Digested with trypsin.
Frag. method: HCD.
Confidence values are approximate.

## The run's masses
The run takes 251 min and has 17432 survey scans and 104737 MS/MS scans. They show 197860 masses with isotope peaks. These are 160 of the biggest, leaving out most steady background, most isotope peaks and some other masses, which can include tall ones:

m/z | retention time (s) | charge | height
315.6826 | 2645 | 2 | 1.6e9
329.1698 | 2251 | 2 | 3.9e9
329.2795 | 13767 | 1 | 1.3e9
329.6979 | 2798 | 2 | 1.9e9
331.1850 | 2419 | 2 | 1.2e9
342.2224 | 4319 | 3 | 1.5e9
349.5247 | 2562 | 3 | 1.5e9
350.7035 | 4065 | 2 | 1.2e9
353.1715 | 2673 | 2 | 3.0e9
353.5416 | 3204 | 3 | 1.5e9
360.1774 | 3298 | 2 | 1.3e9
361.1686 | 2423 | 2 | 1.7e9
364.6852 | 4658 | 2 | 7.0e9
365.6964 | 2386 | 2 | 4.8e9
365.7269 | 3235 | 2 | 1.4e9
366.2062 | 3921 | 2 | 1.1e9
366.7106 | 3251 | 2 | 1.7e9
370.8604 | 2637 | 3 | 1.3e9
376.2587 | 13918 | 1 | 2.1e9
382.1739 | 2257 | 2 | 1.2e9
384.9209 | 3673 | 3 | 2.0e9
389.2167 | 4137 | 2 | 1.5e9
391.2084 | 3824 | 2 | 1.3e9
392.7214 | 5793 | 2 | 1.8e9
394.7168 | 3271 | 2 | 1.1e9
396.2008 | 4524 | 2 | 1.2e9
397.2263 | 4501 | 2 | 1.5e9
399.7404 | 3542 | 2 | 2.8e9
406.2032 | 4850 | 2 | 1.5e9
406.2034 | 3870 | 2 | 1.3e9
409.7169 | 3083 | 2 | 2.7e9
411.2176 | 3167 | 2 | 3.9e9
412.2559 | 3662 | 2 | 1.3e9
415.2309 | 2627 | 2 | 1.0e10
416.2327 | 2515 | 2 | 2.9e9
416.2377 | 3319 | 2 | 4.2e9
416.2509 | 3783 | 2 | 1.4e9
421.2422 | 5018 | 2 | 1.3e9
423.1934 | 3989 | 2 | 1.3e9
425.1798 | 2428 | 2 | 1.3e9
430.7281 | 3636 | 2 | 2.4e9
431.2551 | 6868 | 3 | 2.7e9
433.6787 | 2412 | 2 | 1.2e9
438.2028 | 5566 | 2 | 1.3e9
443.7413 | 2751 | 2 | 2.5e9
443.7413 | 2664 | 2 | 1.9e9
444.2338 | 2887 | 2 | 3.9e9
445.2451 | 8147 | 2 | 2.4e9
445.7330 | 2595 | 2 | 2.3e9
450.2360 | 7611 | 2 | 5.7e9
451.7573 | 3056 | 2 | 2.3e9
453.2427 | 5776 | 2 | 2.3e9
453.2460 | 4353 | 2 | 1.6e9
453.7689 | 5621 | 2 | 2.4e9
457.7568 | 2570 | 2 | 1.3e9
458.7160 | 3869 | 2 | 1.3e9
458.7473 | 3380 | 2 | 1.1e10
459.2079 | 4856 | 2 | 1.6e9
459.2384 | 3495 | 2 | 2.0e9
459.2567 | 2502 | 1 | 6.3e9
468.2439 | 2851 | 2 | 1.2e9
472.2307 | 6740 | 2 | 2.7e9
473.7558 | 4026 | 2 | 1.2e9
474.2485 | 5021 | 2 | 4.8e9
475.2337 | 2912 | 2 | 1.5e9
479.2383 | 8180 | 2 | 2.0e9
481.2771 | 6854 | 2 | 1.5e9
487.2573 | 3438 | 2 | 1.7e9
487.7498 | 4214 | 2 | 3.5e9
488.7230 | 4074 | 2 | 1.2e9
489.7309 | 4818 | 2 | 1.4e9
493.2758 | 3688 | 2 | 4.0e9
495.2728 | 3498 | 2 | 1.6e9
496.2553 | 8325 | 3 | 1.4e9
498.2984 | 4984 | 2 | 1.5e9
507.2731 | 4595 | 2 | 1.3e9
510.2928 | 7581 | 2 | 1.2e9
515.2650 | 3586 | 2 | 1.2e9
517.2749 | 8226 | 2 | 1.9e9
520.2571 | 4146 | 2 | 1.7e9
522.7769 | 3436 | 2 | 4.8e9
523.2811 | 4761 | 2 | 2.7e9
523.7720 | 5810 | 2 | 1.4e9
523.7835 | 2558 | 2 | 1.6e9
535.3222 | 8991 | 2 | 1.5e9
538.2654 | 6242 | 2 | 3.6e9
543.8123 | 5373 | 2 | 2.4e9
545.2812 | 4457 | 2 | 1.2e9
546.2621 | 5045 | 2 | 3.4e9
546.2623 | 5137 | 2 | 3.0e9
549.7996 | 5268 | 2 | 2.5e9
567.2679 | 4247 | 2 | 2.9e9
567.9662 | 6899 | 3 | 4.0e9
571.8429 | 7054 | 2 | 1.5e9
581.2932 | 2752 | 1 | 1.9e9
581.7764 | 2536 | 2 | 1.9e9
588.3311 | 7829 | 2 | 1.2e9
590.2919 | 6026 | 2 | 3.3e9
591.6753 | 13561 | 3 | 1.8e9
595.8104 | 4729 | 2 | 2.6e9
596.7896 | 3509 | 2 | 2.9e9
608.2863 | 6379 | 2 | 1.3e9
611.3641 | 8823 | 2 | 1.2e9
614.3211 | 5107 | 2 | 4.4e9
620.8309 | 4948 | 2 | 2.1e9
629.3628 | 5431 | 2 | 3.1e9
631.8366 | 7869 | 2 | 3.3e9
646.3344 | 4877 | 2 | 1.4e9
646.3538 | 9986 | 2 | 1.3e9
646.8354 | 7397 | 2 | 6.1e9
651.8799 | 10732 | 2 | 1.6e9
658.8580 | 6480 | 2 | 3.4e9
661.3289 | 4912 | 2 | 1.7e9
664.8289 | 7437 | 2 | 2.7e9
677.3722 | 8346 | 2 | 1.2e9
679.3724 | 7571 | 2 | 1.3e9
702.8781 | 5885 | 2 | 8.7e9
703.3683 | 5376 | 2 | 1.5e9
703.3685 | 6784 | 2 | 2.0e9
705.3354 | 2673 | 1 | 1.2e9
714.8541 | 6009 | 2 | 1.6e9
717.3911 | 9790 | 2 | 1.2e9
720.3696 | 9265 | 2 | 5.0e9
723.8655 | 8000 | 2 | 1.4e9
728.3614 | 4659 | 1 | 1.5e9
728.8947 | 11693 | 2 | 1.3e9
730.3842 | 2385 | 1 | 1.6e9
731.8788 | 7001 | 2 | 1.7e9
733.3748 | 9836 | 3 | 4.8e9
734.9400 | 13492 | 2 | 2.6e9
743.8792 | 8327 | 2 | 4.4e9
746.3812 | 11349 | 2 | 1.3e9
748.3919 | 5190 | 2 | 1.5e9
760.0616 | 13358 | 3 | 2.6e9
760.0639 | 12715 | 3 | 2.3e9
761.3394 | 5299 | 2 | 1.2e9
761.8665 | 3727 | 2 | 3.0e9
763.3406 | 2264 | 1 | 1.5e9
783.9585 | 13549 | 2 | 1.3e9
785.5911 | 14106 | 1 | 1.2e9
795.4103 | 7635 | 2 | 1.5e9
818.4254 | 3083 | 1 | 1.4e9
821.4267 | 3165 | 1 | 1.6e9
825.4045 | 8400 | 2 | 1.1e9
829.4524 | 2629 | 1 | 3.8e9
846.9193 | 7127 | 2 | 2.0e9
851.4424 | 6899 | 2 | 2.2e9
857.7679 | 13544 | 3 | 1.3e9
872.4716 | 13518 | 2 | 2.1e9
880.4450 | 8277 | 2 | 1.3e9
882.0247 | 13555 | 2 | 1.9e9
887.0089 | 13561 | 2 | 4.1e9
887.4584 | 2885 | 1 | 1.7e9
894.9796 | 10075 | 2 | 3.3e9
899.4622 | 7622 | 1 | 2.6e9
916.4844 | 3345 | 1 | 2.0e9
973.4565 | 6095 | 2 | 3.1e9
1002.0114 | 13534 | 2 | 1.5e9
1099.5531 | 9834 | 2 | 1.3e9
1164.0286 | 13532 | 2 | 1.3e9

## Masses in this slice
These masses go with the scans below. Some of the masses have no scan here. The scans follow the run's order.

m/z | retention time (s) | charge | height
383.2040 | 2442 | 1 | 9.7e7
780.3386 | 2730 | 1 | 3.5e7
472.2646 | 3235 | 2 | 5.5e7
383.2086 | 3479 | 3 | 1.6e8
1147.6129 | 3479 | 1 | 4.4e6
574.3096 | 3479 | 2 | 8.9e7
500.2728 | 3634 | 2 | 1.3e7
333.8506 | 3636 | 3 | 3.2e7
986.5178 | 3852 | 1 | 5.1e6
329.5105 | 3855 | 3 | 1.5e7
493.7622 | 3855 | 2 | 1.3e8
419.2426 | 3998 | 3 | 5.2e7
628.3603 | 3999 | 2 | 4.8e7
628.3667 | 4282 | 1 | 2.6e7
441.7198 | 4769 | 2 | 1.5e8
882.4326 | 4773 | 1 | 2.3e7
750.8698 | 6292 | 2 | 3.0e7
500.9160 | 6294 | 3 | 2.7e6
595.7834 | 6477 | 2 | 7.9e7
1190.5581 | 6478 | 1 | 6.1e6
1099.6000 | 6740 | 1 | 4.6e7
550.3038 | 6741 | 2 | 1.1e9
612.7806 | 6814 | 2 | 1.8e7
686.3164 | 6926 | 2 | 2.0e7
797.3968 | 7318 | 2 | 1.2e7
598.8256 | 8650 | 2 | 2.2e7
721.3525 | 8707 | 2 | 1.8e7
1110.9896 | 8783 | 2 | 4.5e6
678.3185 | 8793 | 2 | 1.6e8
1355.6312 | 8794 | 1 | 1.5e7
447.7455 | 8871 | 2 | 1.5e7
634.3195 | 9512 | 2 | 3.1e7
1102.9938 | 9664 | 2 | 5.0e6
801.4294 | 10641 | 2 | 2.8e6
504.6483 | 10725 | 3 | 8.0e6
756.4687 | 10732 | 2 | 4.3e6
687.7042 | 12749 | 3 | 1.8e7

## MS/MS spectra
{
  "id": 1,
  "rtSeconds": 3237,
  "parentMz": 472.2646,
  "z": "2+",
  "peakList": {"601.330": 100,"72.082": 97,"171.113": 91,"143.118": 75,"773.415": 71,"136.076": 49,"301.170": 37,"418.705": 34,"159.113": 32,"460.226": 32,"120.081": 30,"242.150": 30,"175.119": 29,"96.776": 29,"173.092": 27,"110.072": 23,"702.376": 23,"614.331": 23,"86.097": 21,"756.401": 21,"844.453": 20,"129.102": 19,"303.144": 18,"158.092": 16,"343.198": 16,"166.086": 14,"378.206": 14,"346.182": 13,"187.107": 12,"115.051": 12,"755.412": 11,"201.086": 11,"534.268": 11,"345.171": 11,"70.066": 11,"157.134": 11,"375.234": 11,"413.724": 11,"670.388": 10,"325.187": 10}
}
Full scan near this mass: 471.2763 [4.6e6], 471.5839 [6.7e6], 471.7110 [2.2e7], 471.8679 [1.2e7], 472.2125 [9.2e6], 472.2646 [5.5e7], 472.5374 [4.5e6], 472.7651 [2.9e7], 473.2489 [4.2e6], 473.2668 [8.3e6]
Fragment ions: 601.330 [y5]; 72.082 [V immonium]; 171.113 [b2]; 143.118 [a2]; 773.415 [y7]; 301.170 [y5^2]; 242.150 [b3]; 175.119 [y1]; 173.092 [internal AT]; 702.376 [y6]; 844.453 [y8]; 158.092 [y1-NH3]; 343.198 [b4]; 378.206 [y7-H2O^2]; 70.066 [P immonium]; 375.234 [y3]; 413.724 [y8-H2O^2]; 325.187 [b4-H2O]
Best match: VAATPETVR (prob. 0.99)

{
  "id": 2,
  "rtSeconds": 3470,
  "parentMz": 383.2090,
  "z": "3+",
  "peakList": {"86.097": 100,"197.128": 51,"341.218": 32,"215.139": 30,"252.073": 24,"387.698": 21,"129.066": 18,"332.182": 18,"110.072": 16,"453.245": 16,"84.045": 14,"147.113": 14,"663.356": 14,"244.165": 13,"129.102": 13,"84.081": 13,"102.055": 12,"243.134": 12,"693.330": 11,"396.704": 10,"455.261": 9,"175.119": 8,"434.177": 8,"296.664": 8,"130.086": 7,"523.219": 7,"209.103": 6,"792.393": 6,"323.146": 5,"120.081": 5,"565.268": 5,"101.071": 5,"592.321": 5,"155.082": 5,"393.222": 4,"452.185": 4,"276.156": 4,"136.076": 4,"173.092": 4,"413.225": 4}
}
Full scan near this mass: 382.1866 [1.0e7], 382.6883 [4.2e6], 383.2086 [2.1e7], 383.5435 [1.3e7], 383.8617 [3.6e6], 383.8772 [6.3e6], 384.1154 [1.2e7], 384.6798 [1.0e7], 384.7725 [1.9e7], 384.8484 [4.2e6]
Fragment ions: 86.097 [L/I immonium]; 341.218 [y3]; 215.139 [a2]; 387.698 [y7-H2O^2]; 332.182 [y6^2]; 110.072 [H immonium]; 453.245 [y8^2]; 84.045 [E-H2O immonium]; 147.113 [y1]; 663.356 [y6]; 244.165 [y2]; 129.102 [y1-H2O]; 84.081 [K-NH3 immonium]; 102.055 [a1]; 243.134 [b2]; 396.704 [y7^2]; 455.261 [y4]; 296.664 [y5^2]; 130.086 [y1-NH3]; 209.103 [internal AH]; 792.393 [y7]; 323.146 [internal AHN]; 592.321 [y5]; 452.185 [internal EAHN]
Best match: EILEAHNPPK (prob. 0.99)

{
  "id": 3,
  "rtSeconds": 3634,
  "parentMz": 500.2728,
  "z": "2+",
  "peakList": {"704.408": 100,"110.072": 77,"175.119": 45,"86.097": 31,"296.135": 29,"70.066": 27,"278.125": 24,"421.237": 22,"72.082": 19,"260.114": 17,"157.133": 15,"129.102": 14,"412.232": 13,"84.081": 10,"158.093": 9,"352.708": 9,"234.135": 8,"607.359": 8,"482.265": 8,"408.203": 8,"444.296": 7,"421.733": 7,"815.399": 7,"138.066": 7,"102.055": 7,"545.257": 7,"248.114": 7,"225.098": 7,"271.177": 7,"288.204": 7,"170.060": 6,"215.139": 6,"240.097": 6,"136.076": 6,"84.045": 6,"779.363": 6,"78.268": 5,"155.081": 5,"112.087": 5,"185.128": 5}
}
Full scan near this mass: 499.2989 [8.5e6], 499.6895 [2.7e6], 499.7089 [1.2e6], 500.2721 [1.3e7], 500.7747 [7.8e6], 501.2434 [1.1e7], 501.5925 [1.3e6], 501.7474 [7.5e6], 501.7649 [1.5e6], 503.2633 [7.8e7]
Fragment ions: 704.408 [y6]; 110.072 [H immonium]; 175.119 [y1]; 86.097 [L/I immonium]; 296.135 [b3]; 70.066 [P immonium]; 278.125 [b3-H2O]; 421.237 [y7^2]; 72.082 [V immonium]; 158.093 [y1-NH3]; 352.708 [y6^2]; 607.359 [y5]; 444.296 [y4]; 421.733 [y7^2+i]; 225.098 [internal SH]; 136.076 [Y immonium]; 112.087 [R-NH3 immonium]
Best match: ASHPYIGVR (prob. 0.99)

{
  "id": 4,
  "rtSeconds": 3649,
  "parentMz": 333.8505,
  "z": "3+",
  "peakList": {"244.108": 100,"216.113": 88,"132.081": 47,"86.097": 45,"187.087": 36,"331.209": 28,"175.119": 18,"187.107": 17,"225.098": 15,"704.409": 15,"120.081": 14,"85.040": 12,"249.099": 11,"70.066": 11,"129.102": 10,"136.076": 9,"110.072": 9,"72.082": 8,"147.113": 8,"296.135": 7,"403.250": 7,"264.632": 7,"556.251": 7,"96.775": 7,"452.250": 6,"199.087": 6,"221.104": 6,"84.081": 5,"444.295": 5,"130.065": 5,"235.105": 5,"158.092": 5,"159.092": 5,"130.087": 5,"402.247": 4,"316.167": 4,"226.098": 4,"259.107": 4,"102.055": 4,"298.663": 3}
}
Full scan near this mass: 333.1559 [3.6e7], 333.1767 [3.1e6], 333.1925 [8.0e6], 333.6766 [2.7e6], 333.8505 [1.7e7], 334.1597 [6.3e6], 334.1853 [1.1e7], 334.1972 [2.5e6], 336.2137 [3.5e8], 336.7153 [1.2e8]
Same neutral mass as scan 3, at another charge and at about the same time. The peaks in common include scan 3's b3, y1, y4 and y6.
Fragment ions: 86.097 [L/I immonium]; 331.209 [y3]; 175.119 [y1]; 704.409 [y6]; 70.066 [P immonium]; 136.076 [Y immonium]; 110.072 [H immonium]; 72.082 [V immonium]; 296.135 [b3]; 556.251 [b5]; 444.295 [y4]; 158.092 [y1-NH3]
Best match: ASHPYIGVR (prob. 0.99)

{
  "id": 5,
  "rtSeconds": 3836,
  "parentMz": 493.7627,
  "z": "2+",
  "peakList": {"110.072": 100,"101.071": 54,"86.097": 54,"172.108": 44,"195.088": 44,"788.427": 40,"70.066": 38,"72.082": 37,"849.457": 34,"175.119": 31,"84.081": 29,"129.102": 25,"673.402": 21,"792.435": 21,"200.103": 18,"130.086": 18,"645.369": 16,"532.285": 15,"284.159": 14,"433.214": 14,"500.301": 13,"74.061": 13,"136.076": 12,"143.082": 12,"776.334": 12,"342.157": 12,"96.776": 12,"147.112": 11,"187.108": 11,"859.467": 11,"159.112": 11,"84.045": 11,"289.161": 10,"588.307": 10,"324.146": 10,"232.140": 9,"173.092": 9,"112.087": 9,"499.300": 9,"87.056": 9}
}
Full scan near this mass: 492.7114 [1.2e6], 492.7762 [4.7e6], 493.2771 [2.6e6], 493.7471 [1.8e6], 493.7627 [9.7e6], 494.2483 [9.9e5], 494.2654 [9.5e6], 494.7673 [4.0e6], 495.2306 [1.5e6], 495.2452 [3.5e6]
Fragment ions: 110.072 [H immonium]; 86.097 [L/I immonium]; 195.088 [b2]; 72.082 [V immonium]; 849.457 [y8]; 175.119 [y1]; 792.435 [y7]; 645.369 [y6]; 532.285 [y5]; 433.214 [y4]; 342.157 [b3]; 289.161 [y2]; 324.146 [b3-H2O]; 112.087 [R-NH3 immonium]; 87.056 [N immonium]
Best match: HGFLVGSNR (prob. 0.99)

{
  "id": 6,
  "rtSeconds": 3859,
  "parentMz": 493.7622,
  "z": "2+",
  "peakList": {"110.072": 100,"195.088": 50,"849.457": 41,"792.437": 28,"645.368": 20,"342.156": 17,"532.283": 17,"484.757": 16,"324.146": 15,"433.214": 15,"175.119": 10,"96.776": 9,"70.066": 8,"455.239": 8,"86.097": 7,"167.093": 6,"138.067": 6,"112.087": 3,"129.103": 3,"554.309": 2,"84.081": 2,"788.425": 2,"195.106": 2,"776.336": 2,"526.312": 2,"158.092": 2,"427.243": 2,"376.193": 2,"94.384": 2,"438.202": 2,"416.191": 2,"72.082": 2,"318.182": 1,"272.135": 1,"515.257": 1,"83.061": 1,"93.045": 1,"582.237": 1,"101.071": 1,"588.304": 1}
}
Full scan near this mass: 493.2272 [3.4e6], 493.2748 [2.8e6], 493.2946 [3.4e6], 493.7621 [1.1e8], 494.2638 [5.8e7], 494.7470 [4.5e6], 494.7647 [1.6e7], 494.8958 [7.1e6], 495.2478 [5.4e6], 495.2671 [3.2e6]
Same precursor as scan 5 and at about the same time. The peaks in common include that scan's b2, b3, y1, y4, y5, y6, y7 and y8.
Fragment ions: 110.072 [H immonium]; 195.088 [b2]; 849.457 [y8]; 792.437 [y7]; 645.368 [y6]; 342.156 [b3]; 532.283 [y5]; 484.757 [prec-H2O^2]; 324.146 [b3-H2O]; 433.214 [y4]; 175.119 [y1]; 455.239 [b4]; 86.097 [L/I immonium]; 167.093 [a2]; 112.087 [R-NH3 immonium]; 554.309 [b5]; 526.312 [a5]; 158.092 [y1-NH3]; 427.243 [a4]; 376.193 [y3]; 416.191 [y4-NH3]; 72.082 [V immonium]; 318.182 [internal GFL]; 272.135 [y2-NH3]; 515.257 [y5-NH3]
Best match: HGFLVGSNR (prob. 0.99)

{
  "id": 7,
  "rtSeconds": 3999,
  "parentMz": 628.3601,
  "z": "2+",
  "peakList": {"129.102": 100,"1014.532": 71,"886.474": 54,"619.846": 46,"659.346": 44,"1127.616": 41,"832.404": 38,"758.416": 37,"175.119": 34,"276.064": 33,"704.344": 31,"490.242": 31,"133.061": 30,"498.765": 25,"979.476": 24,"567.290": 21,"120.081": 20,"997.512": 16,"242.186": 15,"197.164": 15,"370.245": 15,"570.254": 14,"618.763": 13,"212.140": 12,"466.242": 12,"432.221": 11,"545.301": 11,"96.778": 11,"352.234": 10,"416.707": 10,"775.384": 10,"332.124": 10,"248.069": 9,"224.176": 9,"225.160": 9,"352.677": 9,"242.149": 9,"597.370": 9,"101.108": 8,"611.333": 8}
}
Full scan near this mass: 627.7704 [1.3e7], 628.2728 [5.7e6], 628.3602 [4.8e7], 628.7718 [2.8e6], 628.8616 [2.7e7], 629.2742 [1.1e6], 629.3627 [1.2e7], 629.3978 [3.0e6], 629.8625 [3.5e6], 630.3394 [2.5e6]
Fragment ions: 1014.532 [y8]; 886.474 [y7]; 619.846 [prec-NH3^2]; 659.346 [y5]; 1127.616 [y9]; 758.416 [y6]; 175.119 [y1]; 498.765 [y8-H2O^2]; 997.512 [y8-NH3]; 242.186 [b2]; 370.245 [b3]; 432.221 [y3]; 545.301 [y4]; 352.234 [b3-H2O]; 224.176 [b2-H2O]; 225.160 [b2-NH3]; 242.149 [internal LQ]; 597.370 [b5]; 101.108 [a1]
Best match: KLQQVNLQER (prob. 0.99)

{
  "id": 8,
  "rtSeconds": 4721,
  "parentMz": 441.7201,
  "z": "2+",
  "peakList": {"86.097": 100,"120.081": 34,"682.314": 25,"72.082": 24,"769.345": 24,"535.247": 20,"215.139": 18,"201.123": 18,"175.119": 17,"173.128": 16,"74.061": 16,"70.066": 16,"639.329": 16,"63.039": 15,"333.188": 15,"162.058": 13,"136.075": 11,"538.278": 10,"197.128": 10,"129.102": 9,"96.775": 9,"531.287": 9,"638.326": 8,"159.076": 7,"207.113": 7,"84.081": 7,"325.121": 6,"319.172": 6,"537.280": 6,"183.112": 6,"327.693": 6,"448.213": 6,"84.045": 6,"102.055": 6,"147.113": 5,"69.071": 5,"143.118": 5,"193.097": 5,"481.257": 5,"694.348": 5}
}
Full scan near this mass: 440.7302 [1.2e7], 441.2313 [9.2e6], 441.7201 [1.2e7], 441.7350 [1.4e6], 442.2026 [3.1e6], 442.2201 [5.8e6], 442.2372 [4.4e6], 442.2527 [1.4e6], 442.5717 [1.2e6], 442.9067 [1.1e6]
Fragment ions: 86.097 [L/I immonium]; 120.081 [F immonium]; 682.314 [y6]; 769.345 [y7]; 535.247 [y5]; 201.123 [b2]; 175.119 [y1]; 173.128 [a2]; 333.188 [y3]; 159.076 [internal AS]; 183.112 [b2-H2O]; 448.213 [y4]
Best match: ISFSDASR (prob. 0.99)

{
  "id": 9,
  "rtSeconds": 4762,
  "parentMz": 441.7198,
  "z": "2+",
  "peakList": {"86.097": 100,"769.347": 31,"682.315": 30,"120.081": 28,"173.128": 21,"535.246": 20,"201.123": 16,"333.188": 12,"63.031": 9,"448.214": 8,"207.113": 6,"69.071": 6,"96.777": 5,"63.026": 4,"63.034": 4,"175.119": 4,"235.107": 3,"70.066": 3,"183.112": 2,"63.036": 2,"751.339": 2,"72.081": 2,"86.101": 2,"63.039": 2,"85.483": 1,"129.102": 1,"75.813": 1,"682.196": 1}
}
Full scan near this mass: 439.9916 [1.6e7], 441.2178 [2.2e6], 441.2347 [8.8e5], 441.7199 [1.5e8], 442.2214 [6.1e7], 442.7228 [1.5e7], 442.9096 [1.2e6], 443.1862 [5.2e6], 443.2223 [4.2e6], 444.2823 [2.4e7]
Same precursor as scan 8. The peaks in common include scan 8's b2, y1, y3, y4, y5, y6 and y7.
Fragment ions: 86.097 [L/I immonium]; 769.347 [y7]; 682.315 [y6]; 120.081 [F immonium]; 173.128 [a2]; 535.246 [y5]; 201.123 [b2]; 333.188 [y3]; 448.214 [y4]; 207.113 [internal SF-CO]; 175.119 [y1]; 235.107 [internal SF]; 183.112 [b2-H2O]; 751.339 [y7-H2O]
Best match: ISFSDASR (prob. 0.99)

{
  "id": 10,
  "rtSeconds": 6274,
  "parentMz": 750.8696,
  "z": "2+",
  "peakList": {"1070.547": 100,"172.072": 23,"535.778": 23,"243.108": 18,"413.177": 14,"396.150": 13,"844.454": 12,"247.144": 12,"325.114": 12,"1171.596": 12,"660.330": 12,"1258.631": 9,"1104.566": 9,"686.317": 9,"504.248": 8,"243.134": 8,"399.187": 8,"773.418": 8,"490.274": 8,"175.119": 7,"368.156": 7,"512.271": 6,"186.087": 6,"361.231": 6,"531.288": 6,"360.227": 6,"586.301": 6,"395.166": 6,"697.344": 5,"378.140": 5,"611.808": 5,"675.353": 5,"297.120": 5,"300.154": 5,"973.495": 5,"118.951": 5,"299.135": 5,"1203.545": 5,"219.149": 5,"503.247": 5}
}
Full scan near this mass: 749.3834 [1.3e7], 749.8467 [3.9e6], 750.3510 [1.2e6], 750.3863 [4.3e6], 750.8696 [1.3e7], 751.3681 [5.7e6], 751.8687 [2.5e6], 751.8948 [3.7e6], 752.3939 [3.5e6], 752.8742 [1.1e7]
Fragment ions: 1070.547 [y9]; 172.072 [b2]; 535.778 [y9^2]; 243.108 [b3]; 413.177 [b5-H2O]; 844.454 [y7]; 1171.596 [y10]; 660.330 [y5]; 1258.631 [y11]; 243.134 [internal IE]; 399.187 [internal TPEA]; 773.418 [y6]; 175.119 [y1]; 186.087 [internal NA]; 531.288 [y4]; 586.301 [y10^2]; 973.495 [y8]
Best match: GNASTPEAIEEQVR (prob. 0.99)

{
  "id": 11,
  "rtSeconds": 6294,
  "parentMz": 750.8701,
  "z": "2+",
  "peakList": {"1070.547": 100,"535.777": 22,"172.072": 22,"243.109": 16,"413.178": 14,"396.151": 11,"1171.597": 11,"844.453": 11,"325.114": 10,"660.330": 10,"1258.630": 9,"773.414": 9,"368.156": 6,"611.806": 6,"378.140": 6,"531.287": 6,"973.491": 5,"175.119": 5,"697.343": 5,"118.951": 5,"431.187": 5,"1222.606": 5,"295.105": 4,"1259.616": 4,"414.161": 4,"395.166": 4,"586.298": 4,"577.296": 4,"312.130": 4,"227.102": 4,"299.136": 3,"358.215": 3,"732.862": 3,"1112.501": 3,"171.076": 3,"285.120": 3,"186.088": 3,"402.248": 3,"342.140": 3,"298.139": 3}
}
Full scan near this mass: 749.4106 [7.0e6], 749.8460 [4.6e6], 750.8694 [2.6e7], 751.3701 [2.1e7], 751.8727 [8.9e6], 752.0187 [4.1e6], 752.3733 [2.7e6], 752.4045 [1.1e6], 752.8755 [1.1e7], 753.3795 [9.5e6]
The same precursor as scan 10 and at about the same time. Recurring here: scan 10's y6, y7, y8, y9, y9^2, y10, y10^2 and y11.
Fragment ions: 1070.547 [y9]; 535.777 [y9^2]; 172.072 [b2]; 243.109 [b3]; 413.178 [b5-H2O]; 1171.597 [y10]; 844.453 [y7]; 660.330 [y5]; 1258.630 [y11]; 773.414 [y6]; 531.287 [y4]; 973.491 [y8]; 175.119 [y1]; 431.187 [b5]; 1259.616 [y11+i]; 414.161 [b5-NH3]; 586.298 [y10^2]; 577.296 [y10-H2O^2]; 312.130 [b4-H2O]; 227.102 [internal PE]; 186.088 [internal NA]; 402.248 [y3]; 298.139 [internal PEA]
Best match: GNASTPEAIEEQVR (prob. 0.99)

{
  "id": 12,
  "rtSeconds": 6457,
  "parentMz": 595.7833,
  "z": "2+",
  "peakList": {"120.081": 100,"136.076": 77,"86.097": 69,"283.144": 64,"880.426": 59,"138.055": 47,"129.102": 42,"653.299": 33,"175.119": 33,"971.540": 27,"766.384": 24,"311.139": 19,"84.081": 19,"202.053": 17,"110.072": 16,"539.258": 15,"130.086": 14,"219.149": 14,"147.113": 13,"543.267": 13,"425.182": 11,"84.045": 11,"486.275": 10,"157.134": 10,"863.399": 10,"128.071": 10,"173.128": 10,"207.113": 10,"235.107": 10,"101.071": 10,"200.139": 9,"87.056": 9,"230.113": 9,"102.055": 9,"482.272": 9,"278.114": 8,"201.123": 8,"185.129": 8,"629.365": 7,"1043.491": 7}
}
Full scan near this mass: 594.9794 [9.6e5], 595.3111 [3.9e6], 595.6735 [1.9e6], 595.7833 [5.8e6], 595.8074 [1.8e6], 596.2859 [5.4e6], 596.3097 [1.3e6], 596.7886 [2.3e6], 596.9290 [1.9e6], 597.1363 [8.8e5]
Fragment ions: 120.081 [F immonium]; 136.076 [Y immonium]; 86.097 [L/I immonium]; 283.144 [a2]; 880.426 [y7]; 653.299 [y5]; 175.119 [y1]; 766.384 [y6]; 311.139 [b2]; 539.258 [y4]; 425.182 [b3]; 863.399 [y7-NH3]; 87.056 [N immonium]; 278.114 [internal YN]; 1043.491 [y8]
Best match: FYNLNSNYR (prob. 0.99)

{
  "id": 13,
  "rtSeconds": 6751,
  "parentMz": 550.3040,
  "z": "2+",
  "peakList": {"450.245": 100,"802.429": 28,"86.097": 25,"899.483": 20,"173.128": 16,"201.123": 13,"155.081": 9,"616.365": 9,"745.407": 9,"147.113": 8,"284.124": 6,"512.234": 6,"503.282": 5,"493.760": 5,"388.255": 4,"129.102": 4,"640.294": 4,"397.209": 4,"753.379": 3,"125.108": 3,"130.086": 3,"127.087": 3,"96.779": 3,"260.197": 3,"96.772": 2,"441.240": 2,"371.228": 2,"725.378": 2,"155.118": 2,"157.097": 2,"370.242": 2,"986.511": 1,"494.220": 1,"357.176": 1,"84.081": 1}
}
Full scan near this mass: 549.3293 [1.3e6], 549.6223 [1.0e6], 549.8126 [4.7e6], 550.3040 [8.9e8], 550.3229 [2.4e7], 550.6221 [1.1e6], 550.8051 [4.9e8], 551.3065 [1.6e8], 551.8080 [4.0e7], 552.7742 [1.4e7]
Fragment ions: 450.245 [y8^2]; 802.429 [y7]; 86.097 [L/I immonium]; 899.483 [y8]; 173.128 [a2]; 201.123 [b2]; 155.081 [internal PG]; 616.365 [y5]; 745.407 [y6]; 147.113 [y1]; 284.124 [internal PGE]; 512.234 [internal PGELD]; 503.282 [y4]; 493.760 [y9^2]; 388.255 [y3]; 129.102 [y1-H2O]; 640.294 [internal PGELDQ]; 397.209 [internal PGEL]; 130.086 [y1-NH3]; 127.087 [internal PG-CO]; 260.197 [y2]; 441.240 [y8-H2O^2]; 371.228 [y3-NH3]; 370.242 [y3-H2O]; 986.511 [y9]; 357.176 [internal LDQ]; 84.081 [K-NH3 immonium]
Best match: LSPGELDQIK (prob. 0.99)

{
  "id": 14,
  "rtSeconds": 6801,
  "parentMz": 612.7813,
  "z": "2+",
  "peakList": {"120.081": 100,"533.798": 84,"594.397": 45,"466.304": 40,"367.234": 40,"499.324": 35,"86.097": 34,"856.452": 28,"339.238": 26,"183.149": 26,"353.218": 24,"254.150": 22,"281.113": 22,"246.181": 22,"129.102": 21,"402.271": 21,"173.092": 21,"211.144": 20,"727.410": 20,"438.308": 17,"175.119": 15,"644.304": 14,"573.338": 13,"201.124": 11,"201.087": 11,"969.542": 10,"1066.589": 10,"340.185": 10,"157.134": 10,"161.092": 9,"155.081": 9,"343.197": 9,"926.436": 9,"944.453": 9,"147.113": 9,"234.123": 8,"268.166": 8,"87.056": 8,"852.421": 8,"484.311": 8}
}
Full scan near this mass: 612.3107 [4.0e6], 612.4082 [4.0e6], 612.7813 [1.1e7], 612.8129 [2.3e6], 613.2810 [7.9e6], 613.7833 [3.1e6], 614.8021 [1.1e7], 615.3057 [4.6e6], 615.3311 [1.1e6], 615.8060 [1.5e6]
Fragment ions: 120.081 [F immonium]; 281.113 [y2]; 173.092 [a2]; 644.304 [b6-H2O]; 201.087 [b2]; 926.436 [b9-H2O]; 944.453 [b9]; 87.056 [N immonium]
Best match: EAAFKDPANFD (prob. 0.60)

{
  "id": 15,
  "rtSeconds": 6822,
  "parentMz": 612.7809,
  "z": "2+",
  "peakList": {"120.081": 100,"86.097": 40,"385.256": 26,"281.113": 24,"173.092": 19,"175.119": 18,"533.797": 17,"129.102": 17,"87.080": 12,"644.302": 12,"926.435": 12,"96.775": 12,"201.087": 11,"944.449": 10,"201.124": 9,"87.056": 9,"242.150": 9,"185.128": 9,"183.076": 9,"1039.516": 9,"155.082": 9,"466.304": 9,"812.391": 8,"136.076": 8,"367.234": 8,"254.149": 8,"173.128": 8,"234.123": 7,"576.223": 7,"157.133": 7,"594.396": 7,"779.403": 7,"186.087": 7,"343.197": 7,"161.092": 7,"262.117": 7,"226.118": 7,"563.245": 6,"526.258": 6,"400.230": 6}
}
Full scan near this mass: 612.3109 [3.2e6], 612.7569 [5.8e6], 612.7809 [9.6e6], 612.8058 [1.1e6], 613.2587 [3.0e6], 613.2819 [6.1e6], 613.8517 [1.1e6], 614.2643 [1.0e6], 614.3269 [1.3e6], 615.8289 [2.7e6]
Fragment ions: 120.081 [F immonium]; 281.113 [y2]; 173.092 [a2]; 644.302 [b6-H2O]; 926.435 [b9-H2O]; 201.087 [b2]; 944.449 [b9]; 87.056 [N immonium]; 183.076 [b2-H2O]; 812.391 [b8-H2O]; 563.245 [y5]
Best match: EAAFKDPANFD (prob. 0.90)

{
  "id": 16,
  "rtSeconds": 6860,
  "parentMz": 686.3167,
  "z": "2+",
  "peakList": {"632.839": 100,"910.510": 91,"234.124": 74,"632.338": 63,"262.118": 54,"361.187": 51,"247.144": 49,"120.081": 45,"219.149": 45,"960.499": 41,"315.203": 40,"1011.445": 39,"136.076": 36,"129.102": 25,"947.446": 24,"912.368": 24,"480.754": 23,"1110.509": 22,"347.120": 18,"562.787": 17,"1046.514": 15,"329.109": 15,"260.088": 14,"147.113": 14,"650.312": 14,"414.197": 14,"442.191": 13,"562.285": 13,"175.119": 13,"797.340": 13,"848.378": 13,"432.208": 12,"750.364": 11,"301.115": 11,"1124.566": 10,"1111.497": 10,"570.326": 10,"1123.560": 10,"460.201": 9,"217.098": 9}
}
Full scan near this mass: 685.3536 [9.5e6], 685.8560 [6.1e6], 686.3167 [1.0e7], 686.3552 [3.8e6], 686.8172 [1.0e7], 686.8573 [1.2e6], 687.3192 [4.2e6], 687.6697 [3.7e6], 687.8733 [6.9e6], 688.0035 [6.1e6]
Fragment ions: 234.124 [a2]; 262.118 [b2]; 361.187 [b3]; 120.081 [F immonium]; 315.203 [y3]; 1011.445 [y9]; 136.076 [Y immonium]; 129.102 [y1-H2O]; 947.446 [y9-CH4SO]; 912.368 [y8]; 1110.509 [y10]; 1046.514 [y10-CH4SO]; 147.113 [y1]; 650.312 [y6]; 797.340 [y7]; 848.378 [y8-CH4SO]; 1111.497 [y10+i]
Best match: NFVVDM[Oxidation]GYDPAK (prob. 0.99)

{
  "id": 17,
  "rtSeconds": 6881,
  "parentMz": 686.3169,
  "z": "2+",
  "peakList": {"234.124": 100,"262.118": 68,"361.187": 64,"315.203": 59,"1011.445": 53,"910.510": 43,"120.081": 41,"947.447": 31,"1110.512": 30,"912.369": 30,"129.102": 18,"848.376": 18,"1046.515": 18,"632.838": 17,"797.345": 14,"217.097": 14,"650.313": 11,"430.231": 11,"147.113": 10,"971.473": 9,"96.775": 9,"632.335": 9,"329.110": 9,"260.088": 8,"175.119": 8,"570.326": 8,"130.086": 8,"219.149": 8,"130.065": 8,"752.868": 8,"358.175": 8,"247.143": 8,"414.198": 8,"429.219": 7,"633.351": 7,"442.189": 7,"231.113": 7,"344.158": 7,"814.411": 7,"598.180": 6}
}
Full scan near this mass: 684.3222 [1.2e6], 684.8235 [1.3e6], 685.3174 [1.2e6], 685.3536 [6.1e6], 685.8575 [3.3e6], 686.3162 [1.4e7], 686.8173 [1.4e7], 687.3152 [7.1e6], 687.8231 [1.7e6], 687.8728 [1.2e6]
The same precursor as scan 16 and at about the same time. Shared peaks include scan 16's b3, y1, y3, y6, y7, y8, y9 and y10.
Fragment ions: 234.124 [a2]; 262.118 [b2]; 361.187 [b3]; 315.203 [y3]; 1011.445 [y9]; 120.081 [F immonium]; 947.447 [y9-CH4SO]; 1110.512 [y10]; 912.369 [y8]; 129.102 [y1-H2O]; 848.376 [y8-CH4SO]; 1046.515 [y10-CH4SO]; 797.345 [y7]; 650.313 [y6]; 430.231 [y4]; 147.113 [y1]; 130.086 [y1-NH3]; 219.149 [internal FV-CO]; 247.143 [internal FV]; 344.158 [b3-NH3]
Best match: NFVVDM[Oxidation]GYDPAK (prob. 0.99)

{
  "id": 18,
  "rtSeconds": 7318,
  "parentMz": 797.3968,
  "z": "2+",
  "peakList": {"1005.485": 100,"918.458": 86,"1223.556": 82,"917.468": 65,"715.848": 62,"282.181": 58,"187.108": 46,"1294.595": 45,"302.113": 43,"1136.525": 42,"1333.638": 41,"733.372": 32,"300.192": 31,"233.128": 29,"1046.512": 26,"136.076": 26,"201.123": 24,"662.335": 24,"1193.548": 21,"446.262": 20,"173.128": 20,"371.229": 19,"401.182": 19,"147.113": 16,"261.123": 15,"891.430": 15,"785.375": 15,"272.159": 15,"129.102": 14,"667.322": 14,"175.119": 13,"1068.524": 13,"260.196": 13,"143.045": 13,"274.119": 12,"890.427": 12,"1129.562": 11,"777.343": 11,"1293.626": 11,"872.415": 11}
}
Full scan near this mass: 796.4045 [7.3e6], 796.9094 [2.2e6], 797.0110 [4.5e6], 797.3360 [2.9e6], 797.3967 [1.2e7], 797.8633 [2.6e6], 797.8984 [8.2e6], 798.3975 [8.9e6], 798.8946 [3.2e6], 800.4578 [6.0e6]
Fragment ions: 1005.485 [y10]; 918.458 [y9]; 1223.556 [y12]; 282.181 [b3-H2O]; 187.108 [b2]; 1294.595 [y13]; 1136.525 [y11]; 300.192 [b3]; 201.123 [internal SL]; 662.335 [y6]; 446.262 [y4]; 173.128 [internal SL-CO]; 371.229 [b4]; 147.113 [y1]; 272.159 [internal SLA]; 129.102 [y1-H2O]; 260.196 [y2]
Best match: VSLASMSGQASEGELK (prob. 0.99)

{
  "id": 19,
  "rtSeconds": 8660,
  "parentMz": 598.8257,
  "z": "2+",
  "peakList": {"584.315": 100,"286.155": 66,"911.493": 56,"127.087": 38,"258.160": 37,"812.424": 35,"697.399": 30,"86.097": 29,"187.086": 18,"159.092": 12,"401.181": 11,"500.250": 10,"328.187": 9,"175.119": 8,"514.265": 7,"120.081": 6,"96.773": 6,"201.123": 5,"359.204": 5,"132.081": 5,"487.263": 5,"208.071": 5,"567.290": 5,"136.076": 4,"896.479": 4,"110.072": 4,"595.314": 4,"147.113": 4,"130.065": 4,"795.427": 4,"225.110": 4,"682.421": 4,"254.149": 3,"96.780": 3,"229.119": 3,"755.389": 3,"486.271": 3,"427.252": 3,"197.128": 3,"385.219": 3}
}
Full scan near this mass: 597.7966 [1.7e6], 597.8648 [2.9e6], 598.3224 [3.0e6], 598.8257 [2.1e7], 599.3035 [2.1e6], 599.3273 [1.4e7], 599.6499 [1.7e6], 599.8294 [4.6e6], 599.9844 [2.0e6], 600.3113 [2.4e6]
Fragment ions: 584.315 [y6]; 286.155 [b2]; 911.493 [y9]; 258.160 [a2]; 812.424 [y8]; 697.399 [y7]; 86.097 [L/I immonium]; 159.092 [W immonium]; 401.181 [internal WVD]; 500.250 [b4]; 328.187 [internal VDL]; 175.119 [y1]; 514.265 [internal WVDL]; 201.123 [internal DL-CO]; 359.204 [y3]; 487.263 [y5]; 567.290 [y6-NH3]; 229.119 [internal DL]; 385.219 [b3]
Best match: VWVDLPGAPSR (prob. 0.99)

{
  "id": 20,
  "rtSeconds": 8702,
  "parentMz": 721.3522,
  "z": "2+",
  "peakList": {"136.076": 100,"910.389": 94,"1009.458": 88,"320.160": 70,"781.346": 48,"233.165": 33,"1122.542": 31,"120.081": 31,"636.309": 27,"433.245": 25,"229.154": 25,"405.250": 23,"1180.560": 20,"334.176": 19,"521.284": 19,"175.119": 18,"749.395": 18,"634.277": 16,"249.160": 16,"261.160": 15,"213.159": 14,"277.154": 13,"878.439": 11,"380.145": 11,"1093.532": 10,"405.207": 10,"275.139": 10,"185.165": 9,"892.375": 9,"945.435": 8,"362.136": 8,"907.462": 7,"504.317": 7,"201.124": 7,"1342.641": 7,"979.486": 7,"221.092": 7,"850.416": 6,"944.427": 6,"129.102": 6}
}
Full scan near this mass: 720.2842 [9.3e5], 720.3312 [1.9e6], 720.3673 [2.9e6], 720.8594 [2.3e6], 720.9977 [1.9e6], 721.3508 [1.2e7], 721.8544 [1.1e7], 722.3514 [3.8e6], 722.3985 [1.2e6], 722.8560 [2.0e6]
Fragment ions: 136.076 [Y immonium]; 910.389 [y7]; 1009.458 [y8]; 320.160 [b3]; 781.346 [y6]; 1122.542 [y9]; 120.081 [F immonium]; 433.245 [b4]; 405.250 [a4]; 334.176 [internal GYL]; 175.119 [y1]; 634.277 [y5]; 249.160 [internal YL-CO]; 213.159 [internal LV]; 277.154 [internal YL]; 405.207 [y3]; 185.165 [internal LV-CO]; 892.375 [y7-H2O]; 221.092 [internal GY]; 129.102 [a2]
Best match: VGYLVEFNDTER (prob. 0.99)

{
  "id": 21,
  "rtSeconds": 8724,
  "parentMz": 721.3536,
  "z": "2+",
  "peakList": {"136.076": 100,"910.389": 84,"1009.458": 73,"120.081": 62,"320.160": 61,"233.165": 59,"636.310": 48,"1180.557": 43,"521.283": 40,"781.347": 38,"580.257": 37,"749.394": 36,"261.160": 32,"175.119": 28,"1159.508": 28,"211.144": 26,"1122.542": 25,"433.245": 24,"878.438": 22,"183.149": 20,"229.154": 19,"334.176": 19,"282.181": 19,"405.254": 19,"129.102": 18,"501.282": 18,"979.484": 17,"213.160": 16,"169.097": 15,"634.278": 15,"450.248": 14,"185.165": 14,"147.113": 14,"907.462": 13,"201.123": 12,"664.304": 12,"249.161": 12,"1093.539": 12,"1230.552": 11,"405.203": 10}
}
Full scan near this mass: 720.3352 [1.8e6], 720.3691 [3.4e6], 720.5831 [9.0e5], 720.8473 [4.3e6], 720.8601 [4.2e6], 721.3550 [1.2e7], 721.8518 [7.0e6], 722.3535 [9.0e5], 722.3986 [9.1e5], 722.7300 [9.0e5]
Same precursor as scan 20 and at about the same time. Recurring here: scan 20's b3, b4, y1, y5, y6, y7, y8 and y9.
Fragment ions: 136.076 [Y immonium]; 910.389 [y7]; 1009.458 [y8]; 120.081 [F immonium]; 320.160 [b3]; 781.347 [y6]; 175.119 [y1]; 1122.542 [y9]; 433.245 [b4]; 334.176 [internal GYL]; 405.254 [a4]; 129.102 [a2]; 213.160 [internal LV]; 634.278 [y5]; 185.165 [internal LV-CO]
Best match: VGYLVEFNDTER (prob. 0.99)

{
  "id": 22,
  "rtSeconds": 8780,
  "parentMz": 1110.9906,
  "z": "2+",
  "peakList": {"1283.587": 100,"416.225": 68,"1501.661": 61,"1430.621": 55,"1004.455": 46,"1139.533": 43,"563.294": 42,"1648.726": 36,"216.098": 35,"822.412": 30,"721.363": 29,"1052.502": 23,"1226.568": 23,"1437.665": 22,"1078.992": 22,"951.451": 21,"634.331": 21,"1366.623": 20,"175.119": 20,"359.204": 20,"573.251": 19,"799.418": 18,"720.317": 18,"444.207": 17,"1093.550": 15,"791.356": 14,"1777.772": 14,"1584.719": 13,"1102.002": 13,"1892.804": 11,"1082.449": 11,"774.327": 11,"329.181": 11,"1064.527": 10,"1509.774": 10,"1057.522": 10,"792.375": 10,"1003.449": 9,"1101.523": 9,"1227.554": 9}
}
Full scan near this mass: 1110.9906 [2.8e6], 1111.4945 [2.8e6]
Fragment ions: 1283.587 [y13]; 416.225 [y4]; 1501.661 [y15]; 1430.621 [y14]; 1139.533 [y11]; 563.294 [y5]; 1648.726 [y16]; 216.098 [b2]; 822.412 [y8]; 721.363 [y7]; 1052.502 [y10]; 1226.568 [y12]; 1437.665 [y15-CH4SO]; 1078.992 [prec-CH4SO^2]; 951.451 [y9]; 634.331 [y6]; 1366.623 [y14-CH4SO]; 175.119 [y1]; 359.204 [y3]; 573.251 [b5]; 720.317 [b6]; 444.207 [b4]; 791.356 [b7]; 1777.772 [y17]; 1584.719 [y16-CH4SO]; 1892.804 [y18]; 1082.449 [b10]; 774.327 [b7-NH3]; 329.181 [b3]; 1003.449 [y19^2]; 1227.554 [y12+i]
Best match: TNLDEFAM[Oxidation]GSSTETSAFGPSR (prob. 0.99)

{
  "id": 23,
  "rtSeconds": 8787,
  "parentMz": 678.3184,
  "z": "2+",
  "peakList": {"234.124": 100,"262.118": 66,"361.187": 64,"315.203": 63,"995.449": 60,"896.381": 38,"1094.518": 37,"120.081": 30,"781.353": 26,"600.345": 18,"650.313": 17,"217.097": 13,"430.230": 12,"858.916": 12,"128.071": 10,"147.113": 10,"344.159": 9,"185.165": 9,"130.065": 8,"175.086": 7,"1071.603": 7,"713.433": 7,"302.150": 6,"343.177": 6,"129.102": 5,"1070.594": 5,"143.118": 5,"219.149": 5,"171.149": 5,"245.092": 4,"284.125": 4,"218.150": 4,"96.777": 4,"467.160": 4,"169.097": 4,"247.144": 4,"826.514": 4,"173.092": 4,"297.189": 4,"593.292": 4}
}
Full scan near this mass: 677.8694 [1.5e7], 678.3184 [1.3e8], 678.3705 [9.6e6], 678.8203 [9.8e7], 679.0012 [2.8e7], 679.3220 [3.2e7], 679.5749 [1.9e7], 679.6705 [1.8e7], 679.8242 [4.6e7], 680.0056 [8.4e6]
Relative to scan 16, the neutral mass is about 16.00 Da lighter. The peaks in common include that scan's b2, b3, y1, y3 and y6. Moved by the same mass: that scan's y7 to 781.353, y8 to 896.381, y9 to 995.449, y10 to 1094.518.
Fragment ions: 234.124 [a2]; 262.118 [b2]; 361.187 [b3]; 315.203 [y3]; 995.449 [y9]; 896.381 [y8]; 1094.518 [y10]; 120.081 [F immonium]; 781.353 [y7]; 650.313 [y6]; 430.230 [y4]; 147.113 [y1]; 344.159 [b3-NH3]; 343.177 [b3-H2O]; 129.102 [y1-H2O]; 219.149 [internal FV-CO]; 245.092 [b2-NH3]; 284.125 [internal DPA]; 218.150 [y2]; 467.160 [internal DMGY]; 169.097 [internal PA]; 247.144 [internal FV]; 297.189 [y3-H2O]; 593.292 [y5]
Best match: NFVVDMGYDPAK (prob. 0.99)

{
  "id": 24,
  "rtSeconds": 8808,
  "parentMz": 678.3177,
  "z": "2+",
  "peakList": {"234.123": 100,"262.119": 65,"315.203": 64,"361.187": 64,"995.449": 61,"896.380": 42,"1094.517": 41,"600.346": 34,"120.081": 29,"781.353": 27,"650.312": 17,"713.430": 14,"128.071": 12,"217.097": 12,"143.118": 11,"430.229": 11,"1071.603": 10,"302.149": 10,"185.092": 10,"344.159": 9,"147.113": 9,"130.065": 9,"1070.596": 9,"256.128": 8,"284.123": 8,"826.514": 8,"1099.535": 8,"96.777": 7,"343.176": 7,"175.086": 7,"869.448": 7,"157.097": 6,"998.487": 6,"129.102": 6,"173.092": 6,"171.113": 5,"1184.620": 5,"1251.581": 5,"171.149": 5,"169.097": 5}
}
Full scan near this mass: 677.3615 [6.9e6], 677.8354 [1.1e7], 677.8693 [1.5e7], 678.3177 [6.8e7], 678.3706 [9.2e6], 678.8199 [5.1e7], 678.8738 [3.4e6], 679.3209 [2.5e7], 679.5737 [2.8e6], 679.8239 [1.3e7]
Same precursor as scan 23 and at about the same time. Shared peaks include scan 23's y1, y3, y4, y6, y7, y8, y9 and y10.
Fragment ions: 234.123 [a2]; 262.119 [b2]; 315.203 [y3]; 361.187 [b3]; 995.449 [y9]; 896.380 [y8]; 1094.517 [y10]; 120.081 [F immonium]; 781.353 [y7]; 650.312 [y6]; 430.229 [y4]; 344.159 [b3-NH3]; 147.113 [y1]; 284.123 [internal DPA]; 343.176 [b3-H2O]; 129.102 [y1-H2O]; 169.097 [internal PA]
Best match: NFVVDMGYDPAK (prob. 0.99)

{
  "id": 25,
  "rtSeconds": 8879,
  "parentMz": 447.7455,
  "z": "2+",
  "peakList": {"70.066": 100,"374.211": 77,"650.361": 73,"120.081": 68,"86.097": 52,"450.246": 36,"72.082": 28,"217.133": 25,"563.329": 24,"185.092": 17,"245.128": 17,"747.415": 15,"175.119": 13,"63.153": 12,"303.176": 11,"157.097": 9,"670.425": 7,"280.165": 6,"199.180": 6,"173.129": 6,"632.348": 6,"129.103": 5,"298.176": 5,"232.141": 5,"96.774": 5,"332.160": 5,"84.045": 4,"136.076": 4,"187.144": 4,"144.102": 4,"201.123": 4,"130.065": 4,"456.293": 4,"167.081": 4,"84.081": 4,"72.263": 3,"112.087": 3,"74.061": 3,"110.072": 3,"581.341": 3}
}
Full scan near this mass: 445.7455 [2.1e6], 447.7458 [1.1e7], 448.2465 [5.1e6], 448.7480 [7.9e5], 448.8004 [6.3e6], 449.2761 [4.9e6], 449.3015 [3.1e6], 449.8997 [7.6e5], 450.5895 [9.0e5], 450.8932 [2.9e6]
Fragment ions: 70.066 [P immonium]; 374.211 [y7^2]; 650.361 [y6]; 120.081 [F immonium]; 86.097 [L/I immonium]; 450.246 [y4]; 217.133 [a2]; 563.329 [y5]; 185.092 [internal PS]; 245.128 [b2]; 747.415 [y7]; 175.119 [y1]; 303.176 [y3]; 157.097 [internal PS-CO]; 280.165 [internal PSL-H2O]; 173.129 [internal SL-CO]; 632.348 [y6-H2O]; 298.176 [internal PSL]; 232.141 [y2]; 332.160 [b3]; 201.123 [internal SL]; 167.081 [internal PS-H2O]; 112.087 [R-NH3 immonium]
Best match: FPSLFAGR (prob. 0.99)

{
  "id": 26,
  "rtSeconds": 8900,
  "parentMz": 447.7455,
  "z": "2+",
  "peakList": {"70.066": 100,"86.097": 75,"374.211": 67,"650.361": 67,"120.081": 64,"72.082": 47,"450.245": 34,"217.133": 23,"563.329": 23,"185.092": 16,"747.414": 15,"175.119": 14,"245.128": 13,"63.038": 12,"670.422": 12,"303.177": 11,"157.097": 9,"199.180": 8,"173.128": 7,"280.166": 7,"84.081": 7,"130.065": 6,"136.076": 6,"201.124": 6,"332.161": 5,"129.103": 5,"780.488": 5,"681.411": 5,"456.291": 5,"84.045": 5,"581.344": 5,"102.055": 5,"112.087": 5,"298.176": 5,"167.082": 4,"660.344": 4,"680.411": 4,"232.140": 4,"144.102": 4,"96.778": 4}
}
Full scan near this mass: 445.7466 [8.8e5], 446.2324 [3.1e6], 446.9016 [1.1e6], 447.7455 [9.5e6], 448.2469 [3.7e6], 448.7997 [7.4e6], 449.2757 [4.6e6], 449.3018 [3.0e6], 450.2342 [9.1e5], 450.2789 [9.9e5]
Same precursor as scan 25 and at about the same time. Shared peaks include scan 25's y1, y2, y3, y4, y5, y6, y7 and y7^2.
Fragment ions: 70.066 [P immonium]; 86.097 [L/I immonium]; 374.211 [y7^2]; 650.361 [y6]; 120.081 [F immonium]; 450.245 [y4]; 217.133 [a2]; 563.329 [y5]; 185.092 [internal PS]; 747.414 [y7]; 175.119 [y1]; 245.128 [b2]; 303.177 [y3]; 157.097 [internal PS-CO]; 173.128 [internal SL-CO]; 280.166 [internal PSL-H2O]; 201.124 [internal SL]; 332.161 [b3]; 112.087 [R-NH3 immonium]; 298.176 [internal PSL]; 167.082 [internal PS-H2O]; 232.140 [y2]
Best match: FPSLFAGR (prob. 0.99)

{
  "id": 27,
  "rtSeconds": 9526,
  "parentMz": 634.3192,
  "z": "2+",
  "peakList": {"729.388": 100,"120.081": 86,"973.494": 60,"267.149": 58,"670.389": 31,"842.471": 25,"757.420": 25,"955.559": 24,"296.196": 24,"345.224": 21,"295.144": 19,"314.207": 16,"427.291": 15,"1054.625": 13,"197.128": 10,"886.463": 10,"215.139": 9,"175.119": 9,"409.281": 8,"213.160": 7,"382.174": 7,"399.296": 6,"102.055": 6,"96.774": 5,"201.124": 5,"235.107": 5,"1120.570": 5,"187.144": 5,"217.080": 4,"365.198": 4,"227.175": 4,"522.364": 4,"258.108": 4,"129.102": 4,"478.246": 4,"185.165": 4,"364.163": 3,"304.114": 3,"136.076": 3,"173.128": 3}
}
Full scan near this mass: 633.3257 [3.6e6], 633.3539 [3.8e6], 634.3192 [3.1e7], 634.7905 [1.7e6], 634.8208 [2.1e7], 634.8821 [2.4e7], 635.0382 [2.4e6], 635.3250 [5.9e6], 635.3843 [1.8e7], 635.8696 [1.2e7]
Fragment ions: 120.081 [F immonium]; 973.494 [y9]; 267.149 [a2]; 670.389 [y6]; 757.420 [y7]; 345.224 [y3]; 295.144 [b2]; 886.463 [y8]; 175.119 [y1]; 382.174 [b3]; 102.055 [E immonium]; 235.107 [internal FS]; 1120.570 [y10]; 217.080 [internal SE]; 478.246 [y9-H2O^2]; 364.163 [b3-H2O]; 304.114 [internal SES]
Best match: FFSESPLDGLR (prob. 0.99)

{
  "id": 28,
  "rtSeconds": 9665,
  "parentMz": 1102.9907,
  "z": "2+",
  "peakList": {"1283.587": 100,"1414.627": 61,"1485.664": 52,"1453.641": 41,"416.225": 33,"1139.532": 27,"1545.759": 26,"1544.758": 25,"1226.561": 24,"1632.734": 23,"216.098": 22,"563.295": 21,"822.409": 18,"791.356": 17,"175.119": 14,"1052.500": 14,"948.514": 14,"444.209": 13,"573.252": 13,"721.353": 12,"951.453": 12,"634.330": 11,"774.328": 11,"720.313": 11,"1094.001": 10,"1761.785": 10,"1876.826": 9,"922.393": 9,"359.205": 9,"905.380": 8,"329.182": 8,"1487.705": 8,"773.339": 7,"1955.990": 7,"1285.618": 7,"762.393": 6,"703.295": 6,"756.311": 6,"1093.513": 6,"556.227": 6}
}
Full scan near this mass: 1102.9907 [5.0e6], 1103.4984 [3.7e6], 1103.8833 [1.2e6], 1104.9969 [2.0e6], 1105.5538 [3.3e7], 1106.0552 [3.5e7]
Relative to scan 22, this peptide measures about 16.00 Da lighter. The peaks in common include that scan's y5, y6, y8, y9, y10, y11, y12 and y13. Moved by the same mass: scan 22's y14 to 1414.627, y15 to 1485.664, y16 to 1632.734, y17 to 1761.785.
Fragment ions: 1283.587 [y13]; 1414.627 [y14]; 1485.664 [y15]; 416.225 [y4]; 1139.532 [y11]; 1226.561 [y12]; 1632.734 [y16]; 216.098 [b2]; 563.295 [y5]; 822.409 [y8]; 791.356 [b7]; 175.119 [y1]; 1052.500 [y10]; 444.209 [b4]; 573.252 [b5]; 951.453 [y9]; 634.330 [y6]; 774.328 [b7-NH3]; 720.313 [b6]; 1761.785 [y17]; 922.393 [b8]; 359.205 [y3]; 329.182 [b3]; 773.339 [b7-H2O]; 703.295 [b6-NH3]; 556.227 [b5-NH3]
Best match: TNLDEFAMGSSTETSAFGPSR (prob. 0.99)

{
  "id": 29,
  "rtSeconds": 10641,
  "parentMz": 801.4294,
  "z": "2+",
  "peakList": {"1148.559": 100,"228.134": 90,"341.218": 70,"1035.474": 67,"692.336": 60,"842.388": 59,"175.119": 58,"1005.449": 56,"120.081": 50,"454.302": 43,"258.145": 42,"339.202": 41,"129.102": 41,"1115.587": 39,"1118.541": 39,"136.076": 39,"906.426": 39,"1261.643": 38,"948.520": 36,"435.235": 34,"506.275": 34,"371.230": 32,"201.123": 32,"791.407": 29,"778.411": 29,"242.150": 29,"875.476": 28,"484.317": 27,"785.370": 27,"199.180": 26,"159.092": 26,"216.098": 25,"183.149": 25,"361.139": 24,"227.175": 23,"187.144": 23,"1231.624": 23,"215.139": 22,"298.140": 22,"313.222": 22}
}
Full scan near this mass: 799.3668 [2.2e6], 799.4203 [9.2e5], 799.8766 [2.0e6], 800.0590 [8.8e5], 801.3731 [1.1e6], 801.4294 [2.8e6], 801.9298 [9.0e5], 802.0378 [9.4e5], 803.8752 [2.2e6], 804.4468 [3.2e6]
Fragment ions: 1148.559 [y10]; 1035.474 [y9]; 692.336 [y6]; 175.119 [y1]; 454.302 [b5]; 136.076 [Y immonium]; 906.426 [y8]; 435.235 [y3]; 506.275 [y4]; 791.407 [y7]; 242.150 [b3]; 298.140 [internal EAP]
Best match: GAILVLEDVGEAPYR (prob. 0.70) or GAIVLLEDVGEAPYR (prob. 0.25)
These differ by one swap of neighbours.

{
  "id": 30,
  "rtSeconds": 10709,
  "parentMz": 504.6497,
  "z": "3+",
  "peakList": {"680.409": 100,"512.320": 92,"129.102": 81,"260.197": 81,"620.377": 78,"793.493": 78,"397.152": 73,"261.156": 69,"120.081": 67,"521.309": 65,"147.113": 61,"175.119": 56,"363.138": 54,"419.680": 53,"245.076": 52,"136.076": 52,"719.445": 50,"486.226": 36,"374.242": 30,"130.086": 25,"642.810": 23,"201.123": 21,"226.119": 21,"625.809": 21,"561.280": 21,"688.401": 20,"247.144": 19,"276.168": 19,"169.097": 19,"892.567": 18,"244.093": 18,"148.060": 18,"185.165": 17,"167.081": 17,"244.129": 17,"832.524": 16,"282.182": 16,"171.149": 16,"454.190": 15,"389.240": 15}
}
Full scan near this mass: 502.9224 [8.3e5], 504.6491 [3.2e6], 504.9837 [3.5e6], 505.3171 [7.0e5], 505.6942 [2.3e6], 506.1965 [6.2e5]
Fragment ions: 680.409 [b7]; 512.320 [b5]; 129.102 [y1-H2O]; 620.377 [y5]; 793.493 [b8]; 261.156 [y2]; 120.081 [b2-H2O^2]; 521.309 [y4]; 147.113 [y1]; 719.445 [y6]; 374.242 [y3]; 130.086 [y1-NH3]; 247.144 [internal VF]; 169.097 [internal PA]; 892.567 [b9]; 244.129 [y2-NH3]; 832.524 [y7]; 282.182 [internal PAL]
Best match: KQVGVPALVVFLNK (prob. 0.99)

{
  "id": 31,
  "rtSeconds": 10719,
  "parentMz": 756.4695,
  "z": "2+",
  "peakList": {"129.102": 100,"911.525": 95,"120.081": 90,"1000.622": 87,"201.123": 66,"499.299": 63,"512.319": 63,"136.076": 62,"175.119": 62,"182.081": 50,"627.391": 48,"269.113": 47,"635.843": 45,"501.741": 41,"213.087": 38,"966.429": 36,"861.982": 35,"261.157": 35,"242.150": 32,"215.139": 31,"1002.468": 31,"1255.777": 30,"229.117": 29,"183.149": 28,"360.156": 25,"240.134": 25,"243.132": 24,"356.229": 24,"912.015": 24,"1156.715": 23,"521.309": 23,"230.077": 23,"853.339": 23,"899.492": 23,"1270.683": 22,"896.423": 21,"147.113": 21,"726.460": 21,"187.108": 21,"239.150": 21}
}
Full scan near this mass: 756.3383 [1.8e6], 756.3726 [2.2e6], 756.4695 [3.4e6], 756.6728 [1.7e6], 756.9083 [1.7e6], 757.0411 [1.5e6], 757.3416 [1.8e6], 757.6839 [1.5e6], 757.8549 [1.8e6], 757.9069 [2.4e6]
Same neutral mass as scan 30, in a different charge state and at about the same time. Shared peaks include that scan's b5, y1, y2 and y4.
Fragment ions: 129.102 [y1-H2O]; 120.081 [F immonium]; 1000.622 [y9]; 512.319 [b5]; 627.391 [internal PALVVF]; 261.157 [y2]; 1255.777 [y12]; 240.134 [b2-NH3]; 356.229 [b3]; 1156.715 [y11]; 521.309 [y4]; 147.113 [y1]; 239.150 [b2-H2O]
Best match: KQVGVPALVVFLNK (prob. 0.90)

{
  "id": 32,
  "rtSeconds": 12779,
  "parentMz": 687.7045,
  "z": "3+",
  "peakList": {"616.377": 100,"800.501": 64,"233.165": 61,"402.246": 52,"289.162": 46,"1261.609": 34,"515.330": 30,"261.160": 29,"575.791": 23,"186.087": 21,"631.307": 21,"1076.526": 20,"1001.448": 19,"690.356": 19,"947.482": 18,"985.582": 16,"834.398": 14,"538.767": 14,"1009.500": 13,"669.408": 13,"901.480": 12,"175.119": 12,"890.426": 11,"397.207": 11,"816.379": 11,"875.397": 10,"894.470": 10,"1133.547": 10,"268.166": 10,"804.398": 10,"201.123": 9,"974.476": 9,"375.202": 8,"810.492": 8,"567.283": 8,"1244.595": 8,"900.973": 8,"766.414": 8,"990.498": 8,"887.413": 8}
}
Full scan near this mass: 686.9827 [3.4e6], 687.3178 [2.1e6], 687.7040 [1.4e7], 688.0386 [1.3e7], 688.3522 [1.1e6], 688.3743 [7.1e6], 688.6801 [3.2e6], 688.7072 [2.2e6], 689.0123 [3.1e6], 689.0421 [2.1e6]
Fragment ions: 616.377 [y6]; 800.501 [y8]; 233.165 [a2]; 402.246 [y4]; 289.162 [y3]; 1261.609 [b11]; 515.330 [y5]; 261.160 [b2]; 186.087 [internal GQ]; 631.307 [b11^2]; 1076.526 [b9]; 947.482 [b8]; 985.582 [y10]; 834.398 [b7]; 538.767 [b9^2]; 669.408 [y7-H2O]; 901.480 [y17^2+i]; 175.119 [y1]; 1133.547 [b10]; 375.202 [b3]; 567.283 [b10^2]; 900.973 [y17^2]
Best match: FLNSKEDLEGQIATLLGGR (prob. 0.99)

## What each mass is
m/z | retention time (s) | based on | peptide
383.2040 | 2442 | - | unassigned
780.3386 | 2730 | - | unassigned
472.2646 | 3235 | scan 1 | VAATPETVR
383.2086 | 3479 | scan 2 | EILEAHNPPK
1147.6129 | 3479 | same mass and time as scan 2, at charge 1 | EILEAHNPPK
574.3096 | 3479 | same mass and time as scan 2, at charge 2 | EILEAHNPPK
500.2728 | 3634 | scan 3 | ASHPYIGVR
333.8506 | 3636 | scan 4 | ASHPYIGVR
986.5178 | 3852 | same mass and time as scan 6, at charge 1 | HGFLVGSNR
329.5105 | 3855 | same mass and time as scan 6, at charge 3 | HGFLVGSNR
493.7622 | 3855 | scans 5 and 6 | HGFLVGSNR
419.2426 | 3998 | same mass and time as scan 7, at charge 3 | KLQQVNLQER
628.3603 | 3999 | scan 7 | KLQQVNLQER
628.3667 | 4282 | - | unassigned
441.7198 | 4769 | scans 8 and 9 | ISFSDASR
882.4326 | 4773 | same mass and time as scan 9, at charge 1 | ISFSDASR
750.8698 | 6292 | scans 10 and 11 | GNASTPEAIEEQVR
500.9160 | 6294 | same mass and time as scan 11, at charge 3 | GNASTPEAIEEQVR
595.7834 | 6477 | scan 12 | FYNLNSNYR
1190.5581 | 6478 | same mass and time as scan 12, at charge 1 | FYNLNSNYR
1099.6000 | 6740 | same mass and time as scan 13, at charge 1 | LSPGELDQIK
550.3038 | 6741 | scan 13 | LSPGELDQIK
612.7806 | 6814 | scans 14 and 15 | EAAFKDPANFD
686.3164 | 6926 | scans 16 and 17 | NFVVDM[Oxidation]GYDPAK
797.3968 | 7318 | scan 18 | VSLASMSGQASEGELK
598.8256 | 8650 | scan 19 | VWVDLPGAPSR
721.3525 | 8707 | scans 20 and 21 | VGYLVEFNDTER
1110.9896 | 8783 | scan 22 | TNLDEFAM[Oxidation]GSSTETSAFGPSR
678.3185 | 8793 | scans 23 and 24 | NFVVDMGYDPAK
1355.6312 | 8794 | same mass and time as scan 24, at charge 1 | NFVVDMGYDPAK
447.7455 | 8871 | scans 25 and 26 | FPSLFAGR
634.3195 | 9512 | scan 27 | FFSESPLDGLR
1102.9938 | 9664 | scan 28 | TNLDEFAMGSSTETSAFGPSR
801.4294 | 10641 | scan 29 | GAILVLEDVGEAPYR (uncertain)
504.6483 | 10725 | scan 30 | KQVGVPALVVFLNK
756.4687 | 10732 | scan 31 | KQVGVPALVVFLNK
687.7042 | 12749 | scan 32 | FLNSKEDLEGQIATLLGGR